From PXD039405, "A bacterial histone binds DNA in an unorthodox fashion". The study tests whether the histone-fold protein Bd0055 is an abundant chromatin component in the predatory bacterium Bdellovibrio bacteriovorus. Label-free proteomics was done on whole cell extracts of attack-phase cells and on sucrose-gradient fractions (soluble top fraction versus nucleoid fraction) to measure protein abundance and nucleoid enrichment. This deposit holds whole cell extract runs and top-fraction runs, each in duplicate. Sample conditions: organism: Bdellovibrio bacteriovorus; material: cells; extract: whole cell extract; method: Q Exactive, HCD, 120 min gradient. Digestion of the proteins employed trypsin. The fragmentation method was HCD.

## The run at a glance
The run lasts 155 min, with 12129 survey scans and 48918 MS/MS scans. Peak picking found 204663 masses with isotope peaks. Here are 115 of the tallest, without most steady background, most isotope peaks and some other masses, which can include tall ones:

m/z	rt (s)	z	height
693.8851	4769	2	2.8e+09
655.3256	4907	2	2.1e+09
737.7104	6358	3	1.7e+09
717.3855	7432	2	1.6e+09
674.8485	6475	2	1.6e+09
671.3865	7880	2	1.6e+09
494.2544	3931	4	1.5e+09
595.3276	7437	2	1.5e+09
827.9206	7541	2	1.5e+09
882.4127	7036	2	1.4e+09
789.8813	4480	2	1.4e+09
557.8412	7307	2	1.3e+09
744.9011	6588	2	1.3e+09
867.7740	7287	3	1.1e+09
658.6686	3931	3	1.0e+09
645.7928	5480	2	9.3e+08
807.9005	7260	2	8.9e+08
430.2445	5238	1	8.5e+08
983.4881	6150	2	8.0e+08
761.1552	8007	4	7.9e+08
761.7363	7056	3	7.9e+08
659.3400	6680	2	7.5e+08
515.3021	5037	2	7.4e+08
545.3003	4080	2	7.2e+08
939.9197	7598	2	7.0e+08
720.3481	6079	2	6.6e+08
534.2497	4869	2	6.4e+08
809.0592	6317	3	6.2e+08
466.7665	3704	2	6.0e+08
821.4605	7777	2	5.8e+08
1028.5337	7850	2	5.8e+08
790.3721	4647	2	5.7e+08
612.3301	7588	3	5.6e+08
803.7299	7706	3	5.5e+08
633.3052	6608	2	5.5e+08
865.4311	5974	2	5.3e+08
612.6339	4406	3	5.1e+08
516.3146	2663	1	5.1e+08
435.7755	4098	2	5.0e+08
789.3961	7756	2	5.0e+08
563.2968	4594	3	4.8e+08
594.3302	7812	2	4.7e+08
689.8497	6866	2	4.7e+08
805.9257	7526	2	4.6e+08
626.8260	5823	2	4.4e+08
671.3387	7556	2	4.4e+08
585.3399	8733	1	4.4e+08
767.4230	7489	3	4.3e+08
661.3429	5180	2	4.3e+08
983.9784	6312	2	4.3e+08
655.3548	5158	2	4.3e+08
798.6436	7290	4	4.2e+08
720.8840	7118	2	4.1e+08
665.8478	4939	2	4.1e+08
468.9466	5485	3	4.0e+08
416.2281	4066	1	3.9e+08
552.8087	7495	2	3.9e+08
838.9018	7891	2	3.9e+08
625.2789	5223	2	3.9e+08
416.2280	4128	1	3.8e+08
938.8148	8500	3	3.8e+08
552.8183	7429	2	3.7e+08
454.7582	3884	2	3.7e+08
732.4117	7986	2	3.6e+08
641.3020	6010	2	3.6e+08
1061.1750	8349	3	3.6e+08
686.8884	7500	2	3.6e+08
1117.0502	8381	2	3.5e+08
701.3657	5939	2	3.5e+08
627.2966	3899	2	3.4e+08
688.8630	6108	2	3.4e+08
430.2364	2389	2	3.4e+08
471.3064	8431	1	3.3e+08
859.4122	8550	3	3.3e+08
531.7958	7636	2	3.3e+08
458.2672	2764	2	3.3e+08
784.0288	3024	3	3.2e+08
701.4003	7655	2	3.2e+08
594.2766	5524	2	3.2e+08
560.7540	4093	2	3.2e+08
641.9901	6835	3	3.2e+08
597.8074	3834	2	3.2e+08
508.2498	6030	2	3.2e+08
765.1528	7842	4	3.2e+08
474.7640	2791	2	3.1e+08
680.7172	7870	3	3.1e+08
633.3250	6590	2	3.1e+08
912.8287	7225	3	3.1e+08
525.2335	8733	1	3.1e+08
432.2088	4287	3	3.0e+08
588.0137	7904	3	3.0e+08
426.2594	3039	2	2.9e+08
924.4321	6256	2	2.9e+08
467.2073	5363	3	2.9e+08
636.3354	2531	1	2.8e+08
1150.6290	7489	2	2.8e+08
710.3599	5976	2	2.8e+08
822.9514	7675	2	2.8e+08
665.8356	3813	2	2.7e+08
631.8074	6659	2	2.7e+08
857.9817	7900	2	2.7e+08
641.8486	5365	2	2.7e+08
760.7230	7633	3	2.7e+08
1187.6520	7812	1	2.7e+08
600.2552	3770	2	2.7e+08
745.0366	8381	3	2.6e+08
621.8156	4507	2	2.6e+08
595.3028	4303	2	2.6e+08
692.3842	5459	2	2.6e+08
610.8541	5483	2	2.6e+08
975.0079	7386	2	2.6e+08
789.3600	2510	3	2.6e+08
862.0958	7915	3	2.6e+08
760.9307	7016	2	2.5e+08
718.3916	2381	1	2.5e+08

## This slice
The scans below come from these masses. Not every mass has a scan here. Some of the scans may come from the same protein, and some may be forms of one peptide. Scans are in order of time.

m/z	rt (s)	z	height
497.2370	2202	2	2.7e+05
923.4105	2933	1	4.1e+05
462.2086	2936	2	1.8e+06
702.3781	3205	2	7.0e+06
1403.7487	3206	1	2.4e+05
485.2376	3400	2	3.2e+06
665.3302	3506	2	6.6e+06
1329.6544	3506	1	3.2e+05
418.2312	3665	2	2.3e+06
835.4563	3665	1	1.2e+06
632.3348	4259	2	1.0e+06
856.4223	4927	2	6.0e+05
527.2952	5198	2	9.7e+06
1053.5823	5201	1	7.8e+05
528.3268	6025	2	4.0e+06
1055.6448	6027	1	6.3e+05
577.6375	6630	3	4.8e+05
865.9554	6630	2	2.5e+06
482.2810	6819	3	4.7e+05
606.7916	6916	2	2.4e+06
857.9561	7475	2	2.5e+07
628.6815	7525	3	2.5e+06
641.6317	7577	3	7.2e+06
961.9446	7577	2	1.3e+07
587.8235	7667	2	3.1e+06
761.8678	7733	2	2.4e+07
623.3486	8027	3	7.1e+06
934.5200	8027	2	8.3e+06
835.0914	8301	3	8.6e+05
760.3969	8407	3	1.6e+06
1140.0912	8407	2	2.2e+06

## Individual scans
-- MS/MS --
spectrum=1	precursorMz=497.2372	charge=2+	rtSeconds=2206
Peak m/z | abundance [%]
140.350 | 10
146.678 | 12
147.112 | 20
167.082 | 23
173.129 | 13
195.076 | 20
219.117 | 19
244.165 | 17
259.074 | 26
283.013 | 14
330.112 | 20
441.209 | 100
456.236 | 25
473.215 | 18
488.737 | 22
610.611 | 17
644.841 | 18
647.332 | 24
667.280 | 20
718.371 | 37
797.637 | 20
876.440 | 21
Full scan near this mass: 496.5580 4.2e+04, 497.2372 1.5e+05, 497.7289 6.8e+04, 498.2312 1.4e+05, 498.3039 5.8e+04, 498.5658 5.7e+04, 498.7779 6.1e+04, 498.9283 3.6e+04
What it could be:
- QM(ox)AAQDSVK	0.90
Protein: Penicillin-binding protein 1A (mrcA, Q6MRC8)
Peaks accounted for: 147.112 is y1; 259.074 is b2-NH3; 330.112 is b3-NH3; 647.332 is y6; 718.371 is y7

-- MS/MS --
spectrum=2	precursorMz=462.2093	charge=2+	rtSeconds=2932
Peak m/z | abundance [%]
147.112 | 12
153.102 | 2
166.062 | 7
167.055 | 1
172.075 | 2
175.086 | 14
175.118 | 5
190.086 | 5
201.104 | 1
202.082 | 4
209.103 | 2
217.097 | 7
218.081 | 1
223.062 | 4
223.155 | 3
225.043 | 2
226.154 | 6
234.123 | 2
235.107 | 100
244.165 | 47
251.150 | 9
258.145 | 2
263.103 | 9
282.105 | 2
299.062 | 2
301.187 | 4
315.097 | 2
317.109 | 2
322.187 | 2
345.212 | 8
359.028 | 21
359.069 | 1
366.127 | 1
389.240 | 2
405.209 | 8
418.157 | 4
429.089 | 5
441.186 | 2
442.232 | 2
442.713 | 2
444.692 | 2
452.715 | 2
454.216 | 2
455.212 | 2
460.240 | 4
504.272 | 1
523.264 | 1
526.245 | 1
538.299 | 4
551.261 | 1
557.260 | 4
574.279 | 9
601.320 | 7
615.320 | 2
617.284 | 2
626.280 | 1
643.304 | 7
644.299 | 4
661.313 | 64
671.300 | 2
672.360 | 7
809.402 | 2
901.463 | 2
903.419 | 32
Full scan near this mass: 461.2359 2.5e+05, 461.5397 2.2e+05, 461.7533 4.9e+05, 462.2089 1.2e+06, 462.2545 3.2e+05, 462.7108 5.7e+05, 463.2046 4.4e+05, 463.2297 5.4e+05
What it could be:
- DFSNDTPK	0.99
Protein: Serine esterase, putative (estA, Q6MIF3)
Peaks accounted for: 147.112 is y1; 202.082 is internal SN; 226.154 is y2-H2O; 235.107 is a2; 244.165 is y2; 263.103 is b2; 317.109 is internal SND; 345.212 is y3; 418.157 is internal SNDT; 442.232 is y4-H2O; 460.240 is y4; 557.260 is y5-NH3; 574.279 is y5; 643.304 is y6-H2O; 661.313 is y6

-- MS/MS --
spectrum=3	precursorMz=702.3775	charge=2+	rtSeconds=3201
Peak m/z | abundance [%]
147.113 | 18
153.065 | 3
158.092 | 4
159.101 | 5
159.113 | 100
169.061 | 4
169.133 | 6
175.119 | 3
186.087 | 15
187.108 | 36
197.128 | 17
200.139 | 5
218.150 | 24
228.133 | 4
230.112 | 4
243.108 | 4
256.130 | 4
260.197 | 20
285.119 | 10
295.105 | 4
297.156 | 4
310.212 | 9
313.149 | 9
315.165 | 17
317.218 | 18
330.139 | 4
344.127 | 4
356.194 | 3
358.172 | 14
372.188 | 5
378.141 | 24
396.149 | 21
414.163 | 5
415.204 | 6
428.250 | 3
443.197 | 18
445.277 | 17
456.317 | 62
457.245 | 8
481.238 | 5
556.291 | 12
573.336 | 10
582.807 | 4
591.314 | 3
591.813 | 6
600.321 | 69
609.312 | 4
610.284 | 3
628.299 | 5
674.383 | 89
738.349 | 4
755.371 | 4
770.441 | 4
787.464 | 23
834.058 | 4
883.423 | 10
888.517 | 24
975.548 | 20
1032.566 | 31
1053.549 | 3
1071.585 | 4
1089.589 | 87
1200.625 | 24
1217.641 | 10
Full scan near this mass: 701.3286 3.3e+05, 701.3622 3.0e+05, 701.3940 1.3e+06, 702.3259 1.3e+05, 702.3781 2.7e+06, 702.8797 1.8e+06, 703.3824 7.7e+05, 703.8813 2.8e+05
What it could be:
- SVQGGSTITQQVAK	0.99
Protein: Penicillin-binding protein 1A (mrcA, Q6MRC8)
Peaks accounted for: 147.113 is y1; 158.092 is internal QG-CO; 159.113 is a2; 186.087 is internal QG; 187.108 is b2; 200.139 is y2-H2O; 218.150 is y2; 228.133 is internal VQ; 230.112 is internal TQ; 243.108 is internal QGG; 297.156 is b3-H2O; 315.165 is b3; 317.218 is y3; 330.139 is internal QGGS; 356.194 is internal QQV; 358.172 is internal TQQ; 372.188 is b4; 428.250 is y4-NH3; 445.277 is y4; 573.336 is y5; 600.321 is y12-H2O^2; 674.383 is y6; 770.441 is y7-NH3; 787.464 is y7; 888.517 is y8; 975.548 is y9; 1032.566 is y10; 1071.585 is y11-H2O; 1089.589 is y11; 1200.625 is y12-NH3; 1217.641 is y12

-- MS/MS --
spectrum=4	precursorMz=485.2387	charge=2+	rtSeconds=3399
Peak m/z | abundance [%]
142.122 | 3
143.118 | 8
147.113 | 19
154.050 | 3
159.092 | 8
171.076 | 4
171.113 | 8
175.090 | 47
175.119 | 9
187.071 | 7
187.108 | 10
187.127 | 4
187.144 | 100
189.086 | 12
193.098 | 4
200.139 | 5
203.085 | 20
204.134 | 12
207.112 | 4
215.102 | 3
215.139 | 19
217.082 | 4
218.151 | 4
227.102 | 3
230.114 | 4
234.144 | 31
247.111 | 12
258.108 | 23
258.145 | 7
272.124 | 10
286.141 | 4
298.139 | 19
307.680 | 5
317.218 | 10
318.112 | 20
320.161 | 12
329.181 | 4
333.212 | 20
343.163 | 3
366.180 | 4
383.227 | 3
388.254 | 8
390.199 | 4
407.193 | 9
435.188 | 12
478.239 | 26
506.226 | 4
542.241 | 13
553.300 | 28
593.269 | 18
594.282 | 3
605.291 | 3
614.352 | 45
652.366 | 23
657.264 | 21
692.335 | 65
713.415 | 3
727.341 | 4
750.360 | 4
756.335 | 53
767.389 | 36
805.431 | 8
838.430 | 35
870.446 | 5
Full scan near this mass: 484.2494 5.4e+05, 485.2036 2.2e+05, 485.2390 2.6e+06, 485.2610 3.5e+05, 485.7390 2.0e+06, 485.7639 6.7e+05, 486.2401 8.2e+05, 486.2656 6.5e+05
What it could be:
- MADVGYVSK	0.99
Protein: Penicillin-binding protein 1A (mrcA, Q6MRC8)
Peaks accounted for: 147.113 is y1; 175.090 is a2; 203.085 is b2; 234.144 is y2; 272.124 is internal DVG; 286.141 is internal ADV; 318.112 is b3; 320.161 is internal VGY; 333.212 is y3; 343.163 is internal ADVG; 407.193 is internal GYVS; 435.188 is internal DVGY; 553.300 is y5; 652.366 is y6; 750.360 is y7-NH3; 767.389 is y7; 838.430 is y8

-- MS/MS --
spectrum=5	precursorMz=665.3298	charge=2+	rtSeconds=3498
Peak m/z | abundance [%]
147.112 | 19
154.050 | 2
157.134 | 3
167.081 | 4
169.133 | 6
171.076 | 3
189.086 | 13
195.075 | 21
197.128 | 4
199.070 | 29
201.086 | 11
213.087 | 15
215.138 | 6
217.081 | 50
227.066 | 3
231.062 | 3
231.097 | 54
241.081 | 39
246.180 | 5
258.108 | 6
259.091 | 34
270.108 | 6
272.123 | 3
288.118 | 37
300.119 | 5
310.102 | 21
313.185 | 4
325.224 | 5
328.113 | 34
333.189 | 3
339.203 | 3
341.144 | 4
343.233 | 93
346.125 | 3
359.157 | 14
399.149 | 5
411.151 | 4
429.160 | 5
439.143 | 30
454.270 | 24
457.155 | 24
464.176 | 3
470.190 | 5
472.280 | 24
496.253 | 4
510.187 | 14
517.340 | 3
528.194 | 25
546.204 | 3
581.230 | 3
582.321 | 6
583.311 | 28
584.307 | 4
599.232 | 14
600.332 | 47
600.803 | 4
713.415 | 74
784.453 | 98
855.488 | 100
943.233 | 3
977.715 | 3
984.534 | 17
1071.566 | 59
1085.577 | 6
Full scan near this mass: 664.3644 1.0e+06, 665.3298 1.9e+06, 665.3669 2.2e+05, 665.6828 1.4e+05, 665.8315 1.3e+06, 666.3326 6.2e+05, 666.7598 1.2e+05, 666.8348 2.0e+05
What it could be:
- EESEAAIQEPVK	0.99
Protein: Penicillin-binding protein 1A (mrcA, Q6MRC8)
Peaks accounted for: 147.112 is y1; 169.133 is internal PV-CO; 189.086 is internal ES-CO; 197.128 is internal PV; 199.070 is internal ES-H2O; 201.086 is internal EA; 217.081 is internal ES; 231.097 is a2; 241.081 is b2-H2O; 246.180 is y2; 258.108 is internal QE; 259.091 is b2; 270.108 is internal SEA-H2O; 272.123 is internal EAA; 288.118 is internal SEA; 313.185 is internal AIQ; 325.224 is y3-H2O; 328.113 is b3-H2O; 343.233 is y3; 346.125 is b3; 359.157 is internal SEAA; 454.270 is y4-H2O; 457.155 is b4-H2O; 472.280 is y4; 528.194 is b5-H2O; 546.204 is b5; 582.321 is y5-H2O; 583.311 is y5-NH3; 599.232 is b6-H2O; 600.332 is y5; 600.803 is y11^2; 713.415 is y6; 784.453 is y7; 855.488 is y8; 984.534 is y9; 1071.566 is y10

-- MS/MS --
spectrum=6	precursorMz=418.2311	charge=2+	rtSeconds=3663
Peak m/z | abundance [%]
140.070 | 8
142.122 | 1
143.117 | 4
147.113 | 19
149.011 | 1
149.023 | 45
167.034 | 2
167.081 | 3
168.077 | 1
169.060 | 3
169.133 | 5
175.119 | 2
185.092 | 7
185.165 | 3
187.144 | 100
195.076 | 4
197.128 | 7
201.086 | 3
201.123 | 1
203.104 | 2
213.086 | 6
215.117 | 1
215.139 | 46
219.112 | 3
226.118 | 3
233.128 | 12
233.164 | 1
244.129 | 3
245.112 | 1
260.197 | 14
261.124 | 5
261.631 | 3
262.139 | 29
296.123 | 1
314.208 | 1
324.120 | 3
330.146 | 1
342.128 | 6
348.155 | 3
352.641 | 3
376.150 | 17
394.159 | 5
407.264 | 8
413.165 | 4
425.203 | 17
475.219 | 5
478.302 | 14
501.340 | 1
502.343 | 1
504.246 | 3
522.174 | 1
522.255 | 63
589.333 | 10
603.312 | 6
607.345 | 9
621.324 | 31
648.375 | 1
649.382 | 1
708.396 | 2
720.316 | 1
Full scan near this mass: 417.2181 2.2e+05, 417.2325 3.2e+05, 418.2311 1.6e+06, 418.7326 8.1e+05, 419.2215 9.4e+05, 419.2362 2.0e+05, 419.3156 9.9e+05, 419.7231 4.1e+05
What it could be:
- TLVPYDK	0.99
Protein: Penicillin-binding protein 1A (mrcA, Q6MRC8)
Peaks accounted for: 147.113 is y1; 187.144 is a2; 197.128 is b2-H2O; 215.139 is b2; 233.128 is internal PY-CO; 244.129 is y2-H2O; 245.112 is y2-NH3; 261.124 is internal PY; 261.631 is y4^2; 262.139 is y2; 314.208 is b3; 376.150 is internal PYD; 425.203 is y3; 475.219 is internal VPYD; 504.246 is y4-H2O; 522.255 is y4; 603.312 is y5-H2O; 621.324 is y5

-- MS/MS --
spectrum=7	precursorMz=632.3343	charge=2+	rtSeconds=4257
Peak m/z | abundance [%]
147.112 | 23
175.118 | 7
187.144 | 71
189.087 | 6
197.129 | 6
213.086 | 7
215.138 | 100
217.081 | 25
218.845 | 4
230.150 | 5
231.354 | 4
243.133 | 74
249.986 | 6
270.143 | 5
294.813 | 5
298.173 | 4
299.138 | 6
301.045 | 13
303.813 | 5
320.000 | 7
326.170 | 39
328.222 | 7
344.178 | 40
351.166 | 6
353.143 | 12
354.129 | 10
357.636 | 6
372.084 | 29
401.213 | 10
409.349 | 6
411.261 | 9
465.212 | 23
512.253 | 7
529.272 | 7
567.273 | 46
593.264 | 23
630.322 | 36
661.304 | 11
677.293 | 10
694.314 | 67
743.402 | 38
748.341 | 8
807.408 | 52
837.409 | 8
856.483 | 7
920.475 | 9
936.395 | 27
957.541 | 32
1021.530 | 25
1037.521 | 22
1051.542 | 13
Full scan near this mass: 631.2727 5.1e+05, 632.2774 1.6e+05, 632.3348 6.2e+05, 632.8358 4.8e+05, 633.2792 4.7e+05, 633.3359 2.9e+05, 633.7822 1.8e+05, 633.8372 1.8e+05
What it could be:
- LETLLTQNGM(ox)K	0.99
Protein: Serine esterase, putative (estA, Q6MIF3)
Peaks accounted for: 147.112 is y1; 215.138 is a2; 230.150 is y2-CH4SO; 243.133 is b2; 326.170 is b3-H2O; 328.222 is internal TLL; 344.178 is b3; 351.166 is y3; 401.213 is y4-CH4SO; 465.212 is y4; 529.272 is y5-CH4SO; 567.273 is y10-NH3^2; 593.264 is y5; 677.293 is y6-NH3; 694.314 is y6; 743.402 is y7-CH4SO; 807.408 is y7; 856.483 is y8-CH4SO; 920.475 is y8; 1021.530 is y9

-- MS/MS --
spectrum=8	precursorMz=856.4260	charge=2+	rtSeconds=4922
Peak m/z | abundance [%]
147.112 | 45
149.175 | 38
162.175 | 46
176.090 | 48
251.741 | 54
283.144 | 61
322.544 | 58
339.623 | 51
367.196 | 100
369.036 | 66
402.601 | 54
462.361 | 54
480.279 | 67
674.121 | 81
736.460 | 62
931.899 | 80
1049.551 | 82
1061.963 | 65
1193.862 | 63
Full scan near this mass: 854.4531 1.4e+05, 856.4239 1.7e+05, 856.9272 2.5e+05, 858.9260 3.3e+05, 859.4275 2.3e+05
What it could be:
- FYQSHGINDAVLGYK	0.90
Protein: Serine esterase, putative (estA, Q6MIF3)
Peaks accounted for: 147.112 is y1; 283.144 is a2; 367.196 is y3; 480.279 is y4; 1049.551 is y10

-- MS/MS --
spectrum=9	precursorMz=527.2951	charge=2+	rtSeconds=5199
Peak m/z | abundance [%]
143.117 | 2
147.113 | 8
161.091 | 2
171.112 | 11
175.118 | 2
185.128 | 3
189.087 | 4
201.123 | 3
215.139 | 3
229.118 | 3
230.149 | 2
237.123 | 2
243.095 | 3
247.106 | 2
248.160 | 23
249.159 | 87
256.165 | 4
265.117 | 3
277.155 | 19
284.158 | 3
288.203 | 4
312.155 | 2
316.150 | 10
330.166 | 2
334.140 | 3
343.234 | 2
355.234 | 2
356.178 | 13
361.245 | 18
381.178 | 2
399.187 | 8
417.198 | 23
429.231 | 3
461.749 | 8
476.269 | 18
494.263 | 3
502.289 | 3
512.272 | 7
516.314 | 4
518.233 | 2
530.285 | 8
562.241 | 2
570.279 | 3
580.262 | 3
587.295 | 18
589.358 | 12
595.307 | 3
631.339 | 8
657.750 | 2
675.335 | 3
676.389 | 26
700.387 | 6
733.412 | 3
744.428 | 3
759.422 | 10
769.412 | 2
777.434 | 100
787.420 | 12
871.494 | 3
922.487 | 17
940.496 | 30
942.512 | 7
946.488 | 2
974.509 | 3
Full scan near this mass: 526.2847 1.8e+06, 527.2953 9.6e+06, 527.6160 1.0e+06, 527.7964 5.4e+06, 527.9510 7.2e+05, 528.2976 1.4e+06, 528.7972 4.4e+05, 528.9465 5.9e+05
What it could be:
- IYTSLDLTK	0.99
Protein: Penicillin-binding protein 1A (mrcA, Q6MRC8)
Peaks accounted for: 147.113 is y1; 161.091 is internal TS-CO; 189.087 is internal TS; 201.123 is internal SL; 215.139 is internal LT; 229.118 is internal LD; 230.149 is y2-H2O; 237.123 is internal YT-CO; 247.106 is internal YT-H2O; 248.160 is y2; 249.159 is a2; 265.117 is internal YT; 277.155 is b2; 312.155 is internal DLT-H2O; 316.150 is internal SLD; 330.166 is internal DLT; 343.234 is y3-H2O; 361.245 is y3; 417.198 is internal TSLD; 429.231 is internal SLDL; 461.749 is y8-H2O^2; 476.269 is y4; 589.358 is y5; 675.335 is b6-H2O; 676.389 is y6; 759.422 is y7-H2O; 777.434 is y7; 922.487 is y8-H2O; 940.496 is y8
Another precursor seems to contribute: TPGTLHTELDVELR (3+, m/z 527.61): 175.118 is y1; 288.203 is y2; 516.314 is y4; 631.339 is y5; 744.428 is y6; 974.509 is y8

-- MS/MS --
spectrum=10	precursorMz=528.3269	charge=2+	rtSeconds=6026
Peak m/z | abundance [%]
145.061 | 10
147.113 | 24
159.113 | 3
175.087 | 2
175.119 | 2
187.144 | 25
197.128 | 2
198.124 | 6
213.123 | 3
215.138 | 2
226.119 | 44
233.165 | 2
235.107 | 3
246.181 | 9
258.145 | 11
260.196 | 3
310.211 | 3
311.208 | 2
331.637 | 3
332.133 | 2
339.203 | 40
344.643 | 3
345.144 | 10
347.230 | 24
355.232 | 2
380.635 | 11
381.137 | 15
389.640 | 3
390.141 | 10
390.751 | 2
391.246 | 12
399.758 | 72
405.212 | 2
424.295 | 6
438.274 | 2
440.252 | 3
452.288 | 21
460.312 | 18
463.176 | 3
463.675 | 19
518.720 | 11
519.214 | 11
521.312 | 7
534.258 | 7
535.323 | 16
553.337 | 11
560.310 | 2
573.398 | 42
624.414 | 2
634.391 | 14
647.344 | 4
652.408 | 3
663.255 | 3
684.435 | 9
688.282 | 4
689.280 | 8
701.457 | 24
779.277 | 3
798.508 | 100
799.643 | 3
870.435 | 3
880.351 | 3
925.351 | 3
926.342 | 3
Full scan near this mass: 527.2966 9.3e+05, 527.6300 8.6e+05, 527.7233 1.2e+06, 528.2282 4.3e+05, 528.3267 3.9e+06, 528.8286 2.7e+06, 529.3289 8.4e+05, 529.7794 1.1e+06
What it could be:
- SGLPQLITVK	0.99
Protein: Penicillin-binding protein 1A (mrcA, Q6MRC8)
Peaks accounted for: 145.061 is b2; 147.113 is y1; 187.144 is internal IT-CO; 197.128 is internal IT-H2O; 198.124 is internal PQ-CO; 215.138 is internal IT; 226.119 is internal PQ; 246.181 is y2; 258.145 is b3; 339.203 is internal LPQ; 347.230 is y3; 355.232 is internal QLI; 390.751 is y7-H2O^2; 391.246 is y7-NH3^2; 399.758 is y7^2; 452.288 is internal LPQL; 460.312 is y4; 553.337 is internal PQLIT; 573.398 is y5; 684.435 is y6-NH3; 701.457 is y6; 798.508 is y7

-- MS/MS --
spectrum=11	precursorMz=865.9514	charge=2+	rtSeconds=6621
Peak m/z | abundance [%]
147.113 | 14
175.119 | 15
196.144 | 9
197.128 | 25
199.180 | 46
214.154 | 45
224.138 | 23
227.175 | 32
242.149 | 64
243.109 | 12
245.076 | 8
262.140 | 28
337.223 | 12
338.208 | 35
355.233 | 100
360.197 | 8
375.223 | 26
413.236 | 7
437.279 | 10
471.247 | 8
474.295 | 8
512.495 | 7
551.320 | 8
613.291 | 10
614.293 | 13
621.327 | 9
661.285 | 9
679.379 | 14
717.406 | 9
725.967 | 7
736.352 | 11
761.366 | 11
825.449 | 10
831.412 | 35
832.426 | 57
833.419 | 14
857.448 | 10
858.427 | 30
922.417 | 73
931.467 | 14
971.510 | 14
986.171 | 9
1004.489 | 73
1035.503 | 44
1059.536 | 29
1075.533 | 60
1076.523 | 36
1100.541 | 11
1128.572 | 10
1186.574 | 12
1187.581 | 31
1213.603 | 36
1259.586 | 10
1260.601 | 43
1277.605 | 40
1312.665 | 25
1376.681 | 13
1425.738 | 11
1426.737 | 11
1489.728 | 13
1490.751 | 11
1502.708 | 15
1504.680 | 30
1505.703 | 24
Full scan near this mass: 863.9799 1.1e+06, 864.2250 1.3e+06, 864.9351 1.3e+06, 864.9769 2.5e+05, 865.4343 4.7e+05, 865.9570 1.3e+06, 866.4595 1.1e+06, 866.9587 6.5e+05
What it could be:
- QLLVNQLGEDM(ox)VLDK	0.99
Protein: Penicillin-binding protein 1A (mrcA, Q6MRC8)
Peaks accounted for: 147.113 is y1; 199.180 is internal LL-CO; 214.154 is a2; 224.138 is b2-H2O; 227.175 is internal LL; 242.149 is b2; 243.109 is internal NQ; 245.076 is internal ED; 262.140 is y2; 337.223 is b3-H2O; 338.208 is b3-NH3; 355.233 is b3; 360.197 is internal M(ox)VL; 375.223 is y3; 437.279 is b4-NH3; 474.295 is y4; 551.320 is b5-NH3; 621.327 is y5; 679.379 is b6-NH3; 736.352 is y6; 922.417 is y8; 971.510 is y9-CH4SO; 1035.503 is y9; 1213.603 is y11-CH4SO; 1259.586 is y11-H2O; 1277.605 is y11; 1312.665 is y12-CH4SO; 1376.681 is y12

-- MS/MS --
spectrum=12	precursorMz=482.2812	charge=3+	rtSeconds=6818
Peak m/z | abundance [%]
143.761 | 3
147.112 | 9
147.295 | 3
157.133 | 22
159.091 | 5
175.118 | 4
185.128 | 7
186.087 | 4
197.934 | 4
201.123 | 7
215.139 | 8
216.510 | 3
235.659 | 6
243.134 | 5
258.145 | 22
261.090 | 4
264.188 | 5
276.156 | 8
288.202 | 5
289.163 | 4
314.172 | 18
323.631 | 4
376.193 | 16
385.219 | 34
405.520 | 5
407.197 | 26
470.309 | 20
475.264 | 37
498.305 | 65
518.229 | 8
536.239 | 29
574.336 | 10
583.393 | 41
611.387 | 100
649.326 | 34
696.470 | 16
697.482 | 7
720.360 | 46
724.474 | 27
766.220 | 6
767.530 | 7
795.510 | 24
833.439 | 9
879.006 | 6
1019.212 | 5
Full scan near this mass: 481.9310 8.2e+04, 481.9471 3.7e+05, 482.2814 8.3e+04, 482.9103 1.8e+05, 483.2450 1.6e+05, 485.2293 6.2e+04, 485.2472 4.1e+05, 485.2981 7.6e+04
What it could be:
- LRDILLAIEMEK with an M+1 precursor	0.99
Protein: Penicillin-binding protein 1A (mrcA, Q6MRC8)
Peaks accounted for: 147.112 is y1; 157.133 is internal LA-CO; 185.128 is internal LA; 215.139 is internal IE-CO; 243.134 is internal IE; 258.145 is y2-H2O; 261.090 is internal EM; 276.156 is y2; 314.172 is internal AIE; 385.219 is b3; 407.197 is y3; 470.309 is a4; 498.305 is b4; 518.229 is y4-H2O; 536.239 is y4; 583.393 is a5; 611.387 is b5; 649.326 is y5; 720.360 is y6; 724.474 is b6; 795.510 is b7; 833.439 is y7

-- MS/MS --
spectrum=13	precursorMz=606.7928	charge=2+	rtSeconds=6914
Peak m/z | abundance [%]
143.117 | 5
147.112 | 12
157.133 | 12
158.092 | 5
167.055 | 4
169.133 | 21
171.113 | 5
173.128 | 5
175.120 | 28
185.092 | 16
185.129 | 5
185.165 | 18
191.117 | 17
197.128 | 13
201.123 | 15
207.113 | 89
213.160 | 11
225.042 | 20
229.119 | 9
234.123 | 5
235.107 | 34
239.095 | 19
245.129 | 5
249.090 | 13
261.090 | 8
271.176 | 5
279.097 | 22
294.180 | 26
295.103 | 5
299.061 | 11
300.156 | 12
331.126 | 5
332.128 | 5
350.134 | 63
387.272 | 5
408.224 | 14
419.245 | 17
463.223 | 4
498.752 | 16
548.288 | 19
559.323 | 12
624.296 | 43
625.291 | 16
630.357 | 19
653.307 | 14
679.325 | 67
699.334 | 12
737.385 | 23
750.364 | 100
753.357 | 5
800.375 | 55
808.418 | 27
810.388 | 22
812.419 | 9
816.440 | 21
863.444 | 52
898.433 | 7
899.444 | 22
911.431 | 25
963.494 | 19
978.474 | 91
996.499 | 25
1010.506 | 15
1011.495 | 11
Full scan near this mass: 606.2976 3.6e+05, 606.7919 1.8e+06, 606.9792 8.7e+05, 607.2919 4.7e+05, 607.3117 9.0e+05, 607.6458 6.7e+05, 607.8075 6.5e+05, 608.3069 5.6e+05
What it could be:
- AYDLAMEMIR	0.99
Protein: Serine esterase, putative (estA, Q6MIF3)
Peaks accounted for: 157.133 is internal LA-CO; 158.092 is y1-NH3; 175.120 is y1; 185.129 is internal LA; 201.123 is internal DL-CO; 207.113 is a2; 229.119 is internal DL; 235.107 is b2; 245.129 is internal MI; 261.090 is internal ME; 271.176 is y2-NH3; 279.097 is internal YD; 300.156 is internal DLA; 332.128 is b3-H2O; 350.134 is b3; 419.245 is y3; 463.223 is b4; 548.288 is y4; 679.325 is y5; 750.364 is y6; 863.444 is y7; 978.474 is y8

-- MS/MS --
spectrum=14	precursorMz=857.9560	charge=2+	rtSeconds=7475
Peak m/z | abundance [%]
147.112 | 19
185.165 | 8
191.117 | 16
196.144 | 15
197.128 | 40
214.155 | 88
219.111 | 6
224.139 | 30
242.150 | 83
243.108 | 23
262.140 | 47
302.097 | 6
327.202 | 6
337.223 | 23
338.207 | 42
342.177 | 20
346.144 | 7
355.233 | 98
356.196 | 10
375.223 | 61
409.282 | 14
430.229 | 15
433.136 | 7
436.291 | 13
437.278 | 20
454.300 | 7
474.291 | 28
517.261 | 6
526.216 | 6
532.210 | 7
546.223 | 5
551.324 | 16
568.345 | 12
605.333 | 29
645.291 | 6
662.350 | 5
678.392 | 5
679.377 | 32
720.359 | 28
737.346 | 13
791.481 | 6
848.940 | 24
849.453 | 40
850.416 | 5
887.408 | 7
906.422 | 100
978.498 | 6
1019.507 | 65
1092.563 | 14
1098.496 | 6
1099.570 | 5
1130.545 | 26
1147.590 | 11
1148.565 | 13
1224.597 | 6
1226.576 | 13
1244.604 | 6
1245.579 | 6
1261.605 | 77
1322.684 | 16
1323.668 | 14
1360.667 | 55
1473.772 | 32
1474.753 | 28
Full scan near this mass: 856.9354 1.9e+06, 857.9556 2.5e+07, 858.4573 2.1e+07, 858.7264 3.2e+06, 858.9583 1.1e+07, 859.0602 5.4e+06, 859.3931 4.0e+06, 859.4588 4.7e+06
Relative to scan 11, this peptide measures about 15.99 Da lighter. Shared peaks include that scan's b2, b3, y1, y2, y3 and y4. Shifted by that mass: scan 11's y5 to 605.333, y6 to 720.359, y8 to 906.422, y9 to 1019.507, y11 to 1261.605.
What it could be:
- QLLVNQLGEDMVLDK	0.99
Protein: Penicillin-binding protein 1A (mrcA, Q6MRC8)
Peaks accounted for: 147.112 is y1; 214.155 is a2; 224.139 is b2-H2O; 242.150 is b2; 243.108 is internal NQ; 262.140 is y2; 302.097 is internal GED; 327.202 is internal LVN; 337.223 is b3-H2O; 338.207 is b3-NH3; 342.177 is internal VNQ; 346.144 is internal DMV; 355.233 is b3; 375.223 is y3; 433.136 is internal GEDM; 436.291 is b4-H2O; 437.278 is b4-NH3; 454.300 is b4; 474.291 is y4; 568.345 is b5; 605.333 is y5; 678.392 is b6-H2O; 679.377 is b6-NH3; 720.359 is y6; 791.481 is b7-H2O; 906.422 is y8; 1019.507 is y9; 1092.563 is b10-H2O; 1130.545 is y10-NH3; 1224.597 is b11-NH3; 1261.605 is y11; 1322.684 is b12-H2O; 1323.668 is b12-NH3; 1360.667 is y12

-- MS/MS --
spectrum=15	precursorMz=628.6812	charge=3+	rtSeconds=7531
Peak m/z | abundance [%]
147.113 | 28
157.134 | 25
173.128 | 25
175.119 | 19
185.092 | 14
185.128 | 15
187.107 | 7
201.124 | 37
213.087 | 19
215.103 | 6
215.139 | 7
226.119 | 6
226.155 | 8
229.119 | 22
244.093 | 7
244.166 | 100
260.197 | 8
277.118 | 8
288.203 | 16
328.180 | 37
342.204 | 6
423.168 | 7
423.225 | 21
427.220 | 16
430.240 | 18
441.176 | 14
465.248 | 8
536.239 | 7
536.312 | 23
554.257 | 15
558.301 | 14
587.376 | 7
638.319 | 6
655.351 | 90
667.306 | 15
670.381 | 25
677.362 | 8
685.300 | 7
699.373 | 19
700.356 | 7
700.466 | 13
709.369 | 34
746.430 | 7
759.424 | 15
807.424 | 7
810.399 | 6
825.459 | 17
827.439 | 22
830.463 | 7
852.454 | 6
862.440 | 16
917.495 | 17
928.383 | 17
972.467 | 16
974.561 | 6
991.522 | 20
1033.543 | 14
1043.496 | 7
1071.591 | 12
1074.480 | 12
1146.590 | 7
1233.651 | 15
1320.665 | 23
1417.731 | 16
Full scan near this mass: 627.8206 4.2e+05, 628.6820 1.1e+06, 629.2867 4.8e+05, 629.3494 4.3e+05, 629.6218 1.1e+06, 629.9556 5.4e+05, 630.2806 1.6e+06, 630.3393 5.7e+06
What it could be:
- LTLSEM(ox)AILAGLPQAPSR	0.90
Protein: Penicillin-binding protein 1A (mrcA, Q6MRC8)
Peaks accounted for: 175.119 is y1; 215.139 is b2; 328.180 is y6^2; 430.240 is y4; 558.301 is y5; 655.351 is y6; 825.459 is y8
Another precursor seems to contribute: TDHSIMQDMQYIFEK (3+, m/z 629.29): 147.113 is y1; 423.225 is y3; 441.176 is b4; 536.312 is y4; 554.257 is b5; 685.300 is b6; 699.373 is y5; 928.383 is b8

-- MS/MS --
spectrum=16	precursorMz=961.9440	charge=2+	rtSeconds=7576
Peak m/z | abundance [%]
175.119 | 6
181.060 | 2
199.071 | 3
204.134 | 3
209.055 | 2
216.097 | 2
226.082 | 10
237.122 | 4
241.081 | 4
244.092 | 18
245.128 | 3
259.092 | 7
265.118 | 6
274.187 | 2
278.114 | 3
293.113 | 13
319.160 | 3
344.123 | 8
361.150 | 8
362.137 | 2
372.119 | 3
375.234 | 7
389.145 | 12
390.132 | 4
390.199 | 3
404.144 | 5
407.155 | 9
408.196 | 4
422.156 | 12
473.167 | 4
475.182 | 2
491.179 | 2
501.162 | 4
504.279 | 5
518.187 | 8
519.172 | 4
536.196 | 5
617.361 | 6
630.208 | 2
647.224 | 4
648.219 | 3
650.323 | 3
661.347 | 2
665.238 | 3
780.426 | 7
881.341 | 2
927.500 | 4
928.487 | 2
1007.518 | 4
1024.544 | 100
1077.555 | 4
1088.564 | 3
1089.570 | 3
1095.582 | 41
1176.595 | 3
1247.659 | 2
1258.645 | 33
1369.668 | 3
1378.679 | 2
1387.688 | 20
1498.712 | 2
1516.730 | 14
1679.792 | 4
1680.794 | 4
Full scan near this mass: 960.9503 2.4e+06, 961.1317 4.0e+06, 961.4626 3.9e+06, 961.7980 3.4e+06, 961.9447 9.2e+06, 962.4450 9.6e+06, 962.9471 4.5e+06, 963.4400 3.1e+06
What it could be:
- ENYEEYAPFYLETVR	0.99
Protein: Penicillin-binding protein 1A (mrcA, Q6MRC8)
Peaks accounted for: 175.119 is y1; 216.097 is a2; 226.082 is b2-H2O; 241.081 is internal EE-H2O; 244.092 is b2; 245.128 is internal PF; 259.092 is internal EE; 265.118 is internal YE-CO; 274.187 is y2; 278.114 is internal NY; 293.113 is internal YE; 375.234 is y3; 389.145 is b3-H2O; 390.132 is b3-NH3; 404.144 is internal YEE-H2O; 407.155 is b3; 422.156 is internal YEE; 504.279 is y4; 518.187 is b4-H2O; 519.172 is b4-NH3; 536.196 is b4; 617.361 is y5; 647.224 is b5-H2O; 648.219 is b5-NH3; 665.238 is b5; 780.426 is y6; 927.500 is y7; 1007.518 is y8-NH3; 1024.544 is y8; 1095.582 is y9; 1258.645 is y10; 1369.668 is y11-H2O; 1387.688 is y11; 1498.712 is y12-H2O; 1516.730 is y12; 1679.792 is y13; 1680.794 is y13 13C

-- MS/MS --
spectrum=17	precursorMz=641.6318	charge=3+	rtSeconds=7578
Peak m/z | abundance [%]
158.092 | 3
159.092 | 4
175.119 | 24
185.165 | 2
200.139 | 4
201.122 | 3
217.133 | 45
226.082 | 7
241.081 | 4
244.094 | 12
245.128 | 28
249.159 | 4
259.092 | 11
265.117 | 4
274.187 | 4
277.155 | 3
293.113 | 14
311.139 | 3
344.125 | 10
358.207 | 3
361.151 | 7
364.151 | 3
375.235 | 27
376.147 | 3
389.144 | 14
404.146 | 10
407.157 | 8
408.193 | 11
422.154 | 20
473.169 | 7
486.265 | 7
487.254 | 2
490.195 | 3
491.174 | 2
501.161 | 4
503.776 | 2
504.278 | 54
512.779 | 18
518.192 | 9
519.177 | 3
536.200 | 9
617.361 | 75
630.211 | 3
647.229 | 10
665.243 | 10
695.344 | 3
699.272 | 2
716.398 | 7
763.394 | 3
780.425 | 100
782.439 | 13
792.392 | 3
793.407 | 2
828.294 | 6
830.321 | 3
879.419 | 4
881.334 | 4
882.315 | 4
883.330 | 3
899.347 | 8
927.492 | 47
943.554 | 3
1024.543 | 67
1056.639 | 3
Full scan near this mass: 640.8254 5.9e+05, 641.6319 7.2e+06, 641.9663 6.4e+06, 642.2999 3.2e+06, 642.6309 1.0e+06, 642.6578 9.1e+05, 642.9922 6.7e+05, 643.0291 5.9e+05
Same neutral mass as scan 16, in a different charge state and at about the same time. The peaks in common include scan 16's y1, y2, y3, y4, y5, y6, y7 and y8.
What it could be:
- ENYEEYAPFYLETVR	0.99
Protein: Penicillin-binding protein 1A (mrcA, Q6MRC8)
Peaks accounted for: 158.092 is y1-NH3; 175.119 is y1; 201.122 is internal TV; 217.133 is internal PF-CO; 226.082 is b2-H2O; 241.081 is internal EE-H2O; 244.094 is b2; 245.128 is internal PF; 249.159 is internal YL-CO; 259.092 is internal EE; 265.117 is internal YE-CO; 274.187 is y2; 277.155 is internal YL; 293.113 is internal YE; 311.139 is internal FY; 358.207 is y3-NH3; 364.151 is internal EYA; 375.235 is y3; 389.144 is b3-H2O; 404.146 is internal YEE-H2O; 407.157 is b3; 408.193 is internal PFY; 422.154 is internal YEE; 486.265 is y4-H2O; 487.254 is y4-NH3; 503.776 is y8-H2O^2; 504.278 is y4; 512.779 is y8^2; 518.192 is b4-H2O; 519.177 is b4-NH3; 536.200 is b4; 617.361 is y5; 647.229 is b5-H2O; 665.243 is b5; 763.394 is y6-NH3; 780.425 is y6; 828.294 is b6; 881.334 is b7-H2O; 882.315 is b7-NH3; 899.347 is b7; 927.492 is y7; 1024.543 is y8

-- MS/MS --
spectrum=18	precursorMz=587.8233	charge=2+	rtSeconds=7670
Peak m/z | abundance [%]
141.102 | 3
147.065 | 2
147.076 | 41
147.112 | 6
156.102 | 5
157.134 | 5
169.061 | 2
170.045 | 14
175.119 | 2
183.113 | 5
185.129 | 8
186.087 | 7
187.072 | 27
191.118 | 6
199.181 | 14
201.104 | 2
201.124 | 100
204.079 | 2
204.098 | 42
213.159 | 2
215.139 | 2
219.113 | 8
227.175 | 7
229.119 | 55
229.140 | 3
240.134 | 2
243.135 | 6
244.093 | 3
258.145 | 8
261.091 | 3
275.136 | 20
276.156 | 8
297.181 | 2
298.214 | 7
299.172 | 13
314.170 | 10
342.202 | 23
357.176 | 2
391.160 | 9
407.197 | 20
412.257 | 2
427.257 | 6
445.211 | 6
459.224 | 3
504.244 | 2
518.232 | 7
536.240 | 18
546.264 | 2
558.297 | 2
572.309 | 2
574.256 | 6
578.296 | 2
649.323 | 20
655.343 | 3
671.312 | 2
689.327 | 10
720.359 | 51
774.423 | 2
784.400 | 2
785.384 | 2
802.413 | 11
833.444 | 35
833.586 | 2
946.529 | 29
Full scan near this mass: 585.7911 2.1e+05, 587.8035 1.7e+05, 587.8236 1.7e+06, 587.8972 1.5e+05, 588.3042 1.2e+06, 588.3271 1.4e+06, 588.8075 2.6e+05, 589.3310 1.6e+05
What it could be:
- DILLAIEMEK	0.99
Protein: Penicillin-binding protein 1A (mrcA, Q6MRC8)
Peaks accounted for: 147.112 is y1; 157.134 is internal LA-CO; 185.129 is internal LA; 199.181 is internal IL-CO; 201.124 is a2; 215.139 is internal IE-CO; 227.175 is internal IL; 229.119 is b2; 243.135 is internal IE; 258.145 is y2-H2O; 261.091 is internal EM; 276.156 is y2; 298.214 is internal LLA; 314.170 is internal AIE; 342.202 is b3; 407.197 is y3; 427.257 is internal LAIE; 445.211 is internal AIEM; 518.232 is y4-H2O; 536.240 is y4; 649.323 is y5; 720.359 is y6; 833.444 is y7; 946.529 is y8

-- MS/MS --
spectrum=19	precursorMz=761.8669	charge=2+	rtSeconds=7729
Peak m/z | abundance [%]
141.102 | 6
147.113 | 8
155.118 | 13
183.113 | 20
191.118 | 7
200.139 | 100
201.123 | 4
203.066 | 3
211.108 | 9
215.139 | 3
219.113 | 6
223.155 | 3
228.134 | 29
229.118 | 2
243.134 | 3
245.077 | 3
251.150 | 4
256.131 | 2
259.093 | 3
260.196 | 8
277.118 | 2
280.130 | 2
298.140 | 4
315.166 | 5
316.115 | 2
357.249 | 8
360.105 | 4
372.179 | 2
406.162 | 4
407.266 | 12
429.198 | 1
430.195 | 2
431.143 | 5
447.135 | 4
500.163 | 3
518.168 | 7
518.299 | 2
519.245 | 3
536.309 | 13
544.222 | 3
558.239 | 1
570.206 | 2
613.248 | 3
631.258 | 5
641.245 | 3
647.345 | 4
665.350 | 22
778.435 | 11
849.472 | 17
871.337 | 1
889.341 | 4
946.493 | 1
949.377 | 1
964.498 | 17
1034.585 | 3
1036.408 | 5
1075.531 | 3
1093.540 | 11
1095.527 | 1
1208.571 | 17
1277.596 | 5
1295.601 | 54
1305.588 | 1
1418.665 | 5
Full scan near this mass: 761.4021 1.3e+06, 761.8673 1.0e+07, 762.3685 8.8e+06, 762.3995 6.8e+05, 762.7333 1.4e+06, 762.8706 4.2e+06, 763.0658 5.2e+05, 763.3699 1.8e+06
What it could be:
- NLSDEDAIEEFLK	0.99
Protein: Penicillin-binding protein 1A (mrcA, Q6MRC8)
Peaks accounted for: 147.113 is y1; 183.113 is internal LS-H2O; 200.139 is a2; 201.123 is internal LS; 203.066 is internal SD; 211.108 is b2-NH3; 215.139 is internal IE-CO; 228.134 is b2; 243.134 is internal IE; 245.077 is internal DE; 259.093 is internal EE; 260.196 is y2; 277.118 is internal EF; 298.140 is b3-NH3; 315.166 is b3; 316.115 is internal EDA; 360.105 is internal DED; 372.179 is internal IEE; 406.162 is internal EEF; 407.266 is y3; 429.198 is internal EDAI; 430.195 is b4; 431.143 is internal DEDA; 447.135 is internal SDED; 518.299 is y4-H2O; 519.245 is internal IEEF; 536.309 is y4; 647.345 is y5-H2O; 665.350 is y5; 778.435 is y6; 849.472 is y7; 946.493 is y8-H2O; 964.498 is y8; 1075.531 is y9-H2O; 1093.540 is y9; 1208.571 is y10; 1277.596 is y11-H2O; 1295.601 is y11

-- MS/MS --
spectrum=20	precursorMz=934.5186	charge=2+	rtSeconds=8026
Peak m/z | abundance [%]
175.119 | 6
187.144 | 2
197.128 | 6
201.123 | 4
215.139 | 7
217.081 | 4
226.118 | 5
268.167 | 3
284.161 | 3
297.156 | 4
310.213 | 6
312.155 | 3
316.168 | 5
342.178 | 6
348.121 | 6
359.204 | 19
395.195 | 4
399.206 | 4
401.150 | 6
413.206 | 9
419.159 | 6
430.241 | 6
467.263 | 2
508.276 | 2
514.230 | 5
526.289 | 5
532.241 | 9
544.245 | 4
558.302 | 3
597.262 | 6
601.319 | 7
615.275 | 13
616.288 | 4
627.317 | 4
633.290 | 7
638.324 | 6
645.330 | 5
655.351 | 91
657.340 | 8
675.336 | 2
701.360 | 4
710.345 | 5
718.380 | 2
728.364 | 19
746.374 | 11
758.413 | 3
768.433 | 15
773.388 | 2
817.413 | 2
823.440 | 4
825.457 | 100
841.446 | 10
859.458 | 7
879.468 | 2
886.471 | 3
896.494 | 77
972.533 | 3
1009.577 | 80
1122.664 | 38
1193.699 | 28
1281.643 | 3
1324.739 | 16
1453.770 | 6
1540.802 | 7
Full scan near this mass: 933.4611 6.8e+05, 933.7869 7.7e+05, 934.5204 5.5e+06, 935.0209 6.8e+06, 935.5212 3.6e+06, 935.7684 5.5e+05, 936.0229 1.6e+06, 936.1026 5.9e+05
Compared with scan 15, the neutral mass is about 16.00 Da lighter. Recurring here: scan 15's b2, y1, y4, y5, y6 and y8.
What it could be:
- LTLSEMAILAGLPQAPSR	0.99
Protein: Penicillin-binding protein 1A (mrcA, Q6MRC8)
Peaks accounted for: 175.119 is y1; 187.144 is a2; 197.128 is b2-H2O; 201.123 is internal LS; 215.139 is b2; 217.081 is internal SE; 226.118 is internal PQ; 268.167 is internal GLP; 297.156 is internal PQA; 310.213 is b3-H2O; 316.168 is internal MAI; 342.178 is y3-NH3; 348.121 is internal SEM; 359.204 is y3; 419.159 is internal SEMA; 430.241 is y4; 526.289 is b5-H2O; 558.302 is y5; 638.324 is y6-NH3; 655.351 is y6; 675.336 is b6; 718.380 is a7; 728.364 is b7-H2O; 746.374 is b7; 768.433 is y7; 825.457 is y8; 841.446 is b8-H2O; 859.458 is b8; 879.468 is y9-NH3; 896.494 is y9; 972.533 is b9; 1009.577 is y10; 1122.664 is y11; 1193.699 is y12; 1324.739 is y13; 1453.770 is y14; 1540.802 is y15

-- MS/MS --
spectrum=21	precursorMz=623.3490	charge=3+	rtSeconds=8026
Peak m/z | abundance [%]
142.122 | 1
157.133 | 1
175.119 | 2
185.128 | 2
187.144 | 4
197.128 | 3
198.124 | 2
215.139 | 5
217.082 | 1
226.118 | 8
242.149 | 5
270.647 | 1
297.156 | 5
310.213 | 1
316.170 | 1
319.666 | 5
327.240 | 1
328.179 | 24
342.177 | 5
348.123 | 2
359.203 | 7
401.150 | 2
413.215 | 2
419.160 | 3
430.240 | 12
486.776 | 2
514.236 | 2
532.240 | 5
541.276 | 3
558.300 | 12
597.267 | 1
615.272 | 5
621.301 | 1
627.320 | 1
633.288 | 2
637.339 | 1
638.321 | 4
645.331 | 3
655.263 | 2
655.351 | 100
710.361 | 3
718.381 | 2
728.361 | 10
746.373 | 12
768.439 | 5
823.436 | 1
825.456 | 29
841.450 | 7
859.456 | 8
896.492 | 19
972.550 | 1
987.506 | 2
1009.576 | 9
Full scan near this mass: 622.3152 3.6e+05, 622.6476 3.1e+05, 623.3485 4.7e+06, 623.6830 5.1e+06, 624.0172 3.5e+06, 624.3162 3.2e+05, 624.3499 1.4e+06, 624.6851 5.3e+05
The same neutral mass as scan 20, at another charge and at about the same time. Shared peaks include scan 20's y3, y4, y5, y6, y7, y8, y9 and y10.
What it could be:
- LTLSEMAILAGLPQAPSR	0.99
Protein: Penicillin-binding protein 1A (mrcA, Q6MRC8)
Peaks accounted for: 157.133 is internal AI-CO; 175.119 is y1; 185.128 is internal AI; 187.144 is a2; 197.128 is b2-H2O; 198.124 is internal PQ-CO; 215.139 is b2; 217.082 is internal SE; 226.118 is internal PQ; 242.149 is internal LAG; 270.647 is y5-H2O^2; 297.156 is internal PQA; 310.213 is b3-H2O; 316.170 is internal MAI; 319.666 is y6-NH3^2; 328.179 is y6^2; 342.177 is y3-NH3; 348.123 is internal SEM; 359.203 is y3; 413.215 is y4-NH3; 419.160 is internal SEMA; 430.240 is y4; 541.276 is y5-NH3; 558.300 is y5; 637.339 is y6-H2O; 638.321 is y6-NH3; 655.351 is y6; 718.381 is a7; 728.361 is b7-H2O; 746.373 is b7; 768.439 is y7; 825.456 is y8; 841.450 is b8-H2O; 859.456 is b8; 896.492 is y9; 972.550 is b9; 1009.576 is y10

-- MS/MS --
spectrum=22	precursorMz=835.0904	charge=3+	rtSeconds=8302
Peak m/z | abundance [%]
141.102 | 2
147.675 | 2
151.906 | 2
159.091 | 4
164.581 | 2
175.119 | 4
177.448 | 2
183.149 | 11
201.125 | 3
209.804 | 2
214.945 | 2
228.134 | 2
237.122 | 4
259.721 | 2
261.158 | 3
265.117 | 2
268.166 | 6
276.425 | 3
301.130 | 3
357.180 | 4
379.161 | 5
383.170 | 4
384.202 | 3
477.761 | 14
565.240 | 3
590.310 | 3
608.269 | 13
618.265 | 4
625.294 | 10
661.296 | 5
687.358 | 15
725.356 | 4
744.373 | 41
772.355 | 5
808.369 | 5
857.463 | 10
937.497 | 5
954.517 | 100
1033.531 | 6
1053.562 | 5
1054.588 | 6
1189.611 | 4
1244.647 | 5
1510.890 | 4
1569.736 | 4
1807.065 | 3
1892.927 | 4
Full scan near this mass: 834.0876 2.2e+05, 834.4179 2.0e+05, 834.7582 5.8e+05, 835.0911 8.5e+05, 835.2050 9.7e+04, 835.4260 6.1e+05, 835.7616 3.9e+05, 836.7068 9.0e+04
What it could be:
- TYNWLFPNGNLEVPIGPAWTGR with an M+1 precursor	0.85
- something else	0.15
Protein: Serine esterase, putative (estA, Q6MIF3)
Peaks accounted for: 159.091 is imm W; 175.119 is y1; 228.134 is internal NL; 237.122 is a2; 261.158 is internal LF; 265.117 is b2; 268.166 is internal PIG; 301.130 is internal NW; 357.180 is internal NLE; 379.161 is b3; 383.170 is internal PNGN; 477.761 is y9^2; 565.240 is b4; 590.310 is y5; 625.294 is internal PNGNLE; 661.296 is b5-NH3; 687.358 is y6; 744.373 is y7; 808.369 is b6-NH3; 857.463 is y8; 937.497 is y9-NH3; 954.517 is y9

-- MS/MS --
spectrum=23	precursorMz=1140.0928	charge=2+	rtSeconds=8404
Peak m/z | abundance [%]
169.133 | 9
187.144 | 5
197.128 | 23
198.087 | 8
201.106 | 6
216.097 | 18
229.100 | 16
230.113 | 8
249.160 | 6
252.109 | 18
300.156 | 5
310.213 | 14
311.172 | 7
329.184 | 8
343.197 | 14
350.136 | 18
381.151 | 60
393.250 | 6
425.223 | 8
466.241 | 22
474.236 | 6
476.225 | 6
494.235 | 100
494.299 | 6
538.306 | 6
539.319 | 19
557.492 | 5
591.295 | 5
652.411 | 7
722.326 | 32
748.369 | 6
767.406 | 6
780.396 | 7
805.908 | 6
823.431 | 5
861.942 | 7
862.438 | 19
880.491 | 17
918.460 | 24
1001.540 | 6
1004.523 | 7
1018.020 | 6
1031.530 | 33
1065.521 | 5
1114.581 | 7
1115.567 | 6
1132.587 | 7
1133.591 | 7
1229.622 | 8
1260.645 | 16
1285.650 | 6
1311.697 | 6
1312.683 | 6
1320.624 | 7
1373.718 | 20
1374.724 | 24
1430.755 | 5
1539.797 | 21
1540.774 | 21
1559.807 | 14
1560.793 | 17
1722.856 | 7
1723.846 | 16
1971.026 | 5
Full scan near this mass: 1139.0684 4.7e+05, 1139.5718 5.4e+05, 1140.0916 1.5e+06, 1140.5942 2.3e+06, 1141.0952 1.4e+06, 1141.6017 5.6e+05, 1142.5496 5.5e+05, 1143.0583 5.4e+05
What it could be:
- GGHEIPMPVITQIGEYLNTIP	0.99
Protein: Serine esterase, putative (estA, Q6MIF3)
Peaks accounted for: 169.133 is internal PV-CO; 197.128 is internal PV; 198.087 is internal NT-H2O; 201.106 is internal PM-CO; 216.097 is internal NT; 229.100 is internal PM; 230.113 is internal TQ; 252.109 is b3; 300.156 is internal IGE; 310.213 is internal PVI; 311.172 is internal LNT-H2O; 329.184 is internal LNT; 343.197 is internal ITQ; 350.136 is internal GEY; 381.151 is b4; 425.223 is internal PMPV; 466.241 is a5; 476.225 is b5-H2O; 494.235 is b5; 538.306 is internal PMPVI; 539.319 is y5-H2O; 591.295 is b6; 722.326 is b7; 780.396 is b15^2; 861.942 is b16^2; 918.460 is b9; 1001.540 is y9-H2O; 1031.530 is b10; 1114.581 is b11-H2O; 1132.587 is b11; 1133.591 is b11 13C; 1260.645 is b12; 1373.718 is b13; 1374.724 is b13 13C; 1430.755 is b14; 1559.807 is b15; 1722.856 is b16

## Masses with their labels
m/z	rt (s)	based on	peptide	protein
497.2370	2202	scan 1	QM(ox)AAQDSVK	mrcA
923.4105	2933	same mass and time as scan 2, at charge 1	DFSNDTPK	estA
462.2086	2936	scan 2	DFSNDTPK	estA
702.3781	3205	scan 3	SVQGGSTITQQVAK	mrcA
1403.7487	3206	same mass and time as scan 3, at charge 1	SVQGGSTITQQVAK	mrcA
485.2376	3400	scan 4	MADVGYVSK	mrcA
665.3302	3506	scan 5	EESEAAIQEPVK	mrcA
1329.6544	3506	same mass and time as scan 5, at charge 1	EESEAAIQEPVK	mrcA
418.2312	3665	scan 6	TLVPYDK	mrcA
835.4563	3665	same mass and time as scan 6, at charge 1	TLVPYDK	mrcA
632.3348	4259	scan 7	LETLLTQNGM(ox)K	estA
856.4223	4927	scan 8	FYQSHGINDAVLGYK	estA
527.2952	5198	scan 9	IYTSLDLTK	mrcA
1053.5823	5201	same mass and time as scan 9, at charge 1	IYTSLDLTK	mrcA
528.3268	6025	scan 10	SGLPQLITVK	mrcA
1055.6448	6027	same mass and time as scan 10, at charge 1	SGLPQLITVK	mrcA
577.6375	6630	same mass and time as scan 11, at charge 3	QLLVNQLGEDM(ox)VLDK	mrcA
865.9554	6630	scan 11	QLLVNQLGEDM(ox)VLDK	mrcA
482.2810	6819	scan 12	LRDILLAIEMEK with an M+1 precursor	mrcA
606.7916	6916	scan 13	AYDLAMEMIR	estA
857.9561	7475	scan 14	QLLVNQLGEDMVLDK	mrcA
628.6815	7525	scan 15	LTLSEM(ox)AILAGLPQAPSR	mrcA
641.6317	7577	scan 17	ENYEEYAPFYLETVR	mrcA
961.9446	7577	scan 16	ENYEEYAPFYLETVR	mrcA
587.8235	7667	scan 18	DILLAIEMEK	mrcA
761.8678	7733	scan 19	NLSDEDAIEEFLK	mrcA
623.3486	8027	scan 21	LTLSEMAILAGLPQAPSR	mrcA
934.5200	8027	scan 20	LTLSEMAILAGLPQAPSR	mrcA
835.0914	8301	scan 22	TYNWLFPNGNLEVPIGPAWTGR with an M+1 precursor	estA
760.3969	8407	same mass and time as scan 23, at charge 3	GGHEIPMPVITQIGEYLNTIP	estA
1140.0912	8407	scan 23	GGHEIPMPVITQIGEYLNTIP	estA

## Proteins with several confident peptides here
- Scans 1, 3, 4, 5, 6, 9, 10, 11, 12, 14, 15, 16, 17, 18, 19, 20 and 21: 13 peptides of Penicillin-binding protein 1A (mrcA, Q6MRC8). These scans cover residues 36-45, 72-78, 119-132, 146-157, 196-213, 234-254, 259-288, 292-309 and 327-339 of its 898 residues.
- Scans 2, 7, 8, 13, 22 and 23: 6 peptides of Serine esterase, putative (estA, Q6MIF3). These scans cover residues 46-67, 88-95, 100-109, 169-183, 188-198 and 206-226 of its 226 residues.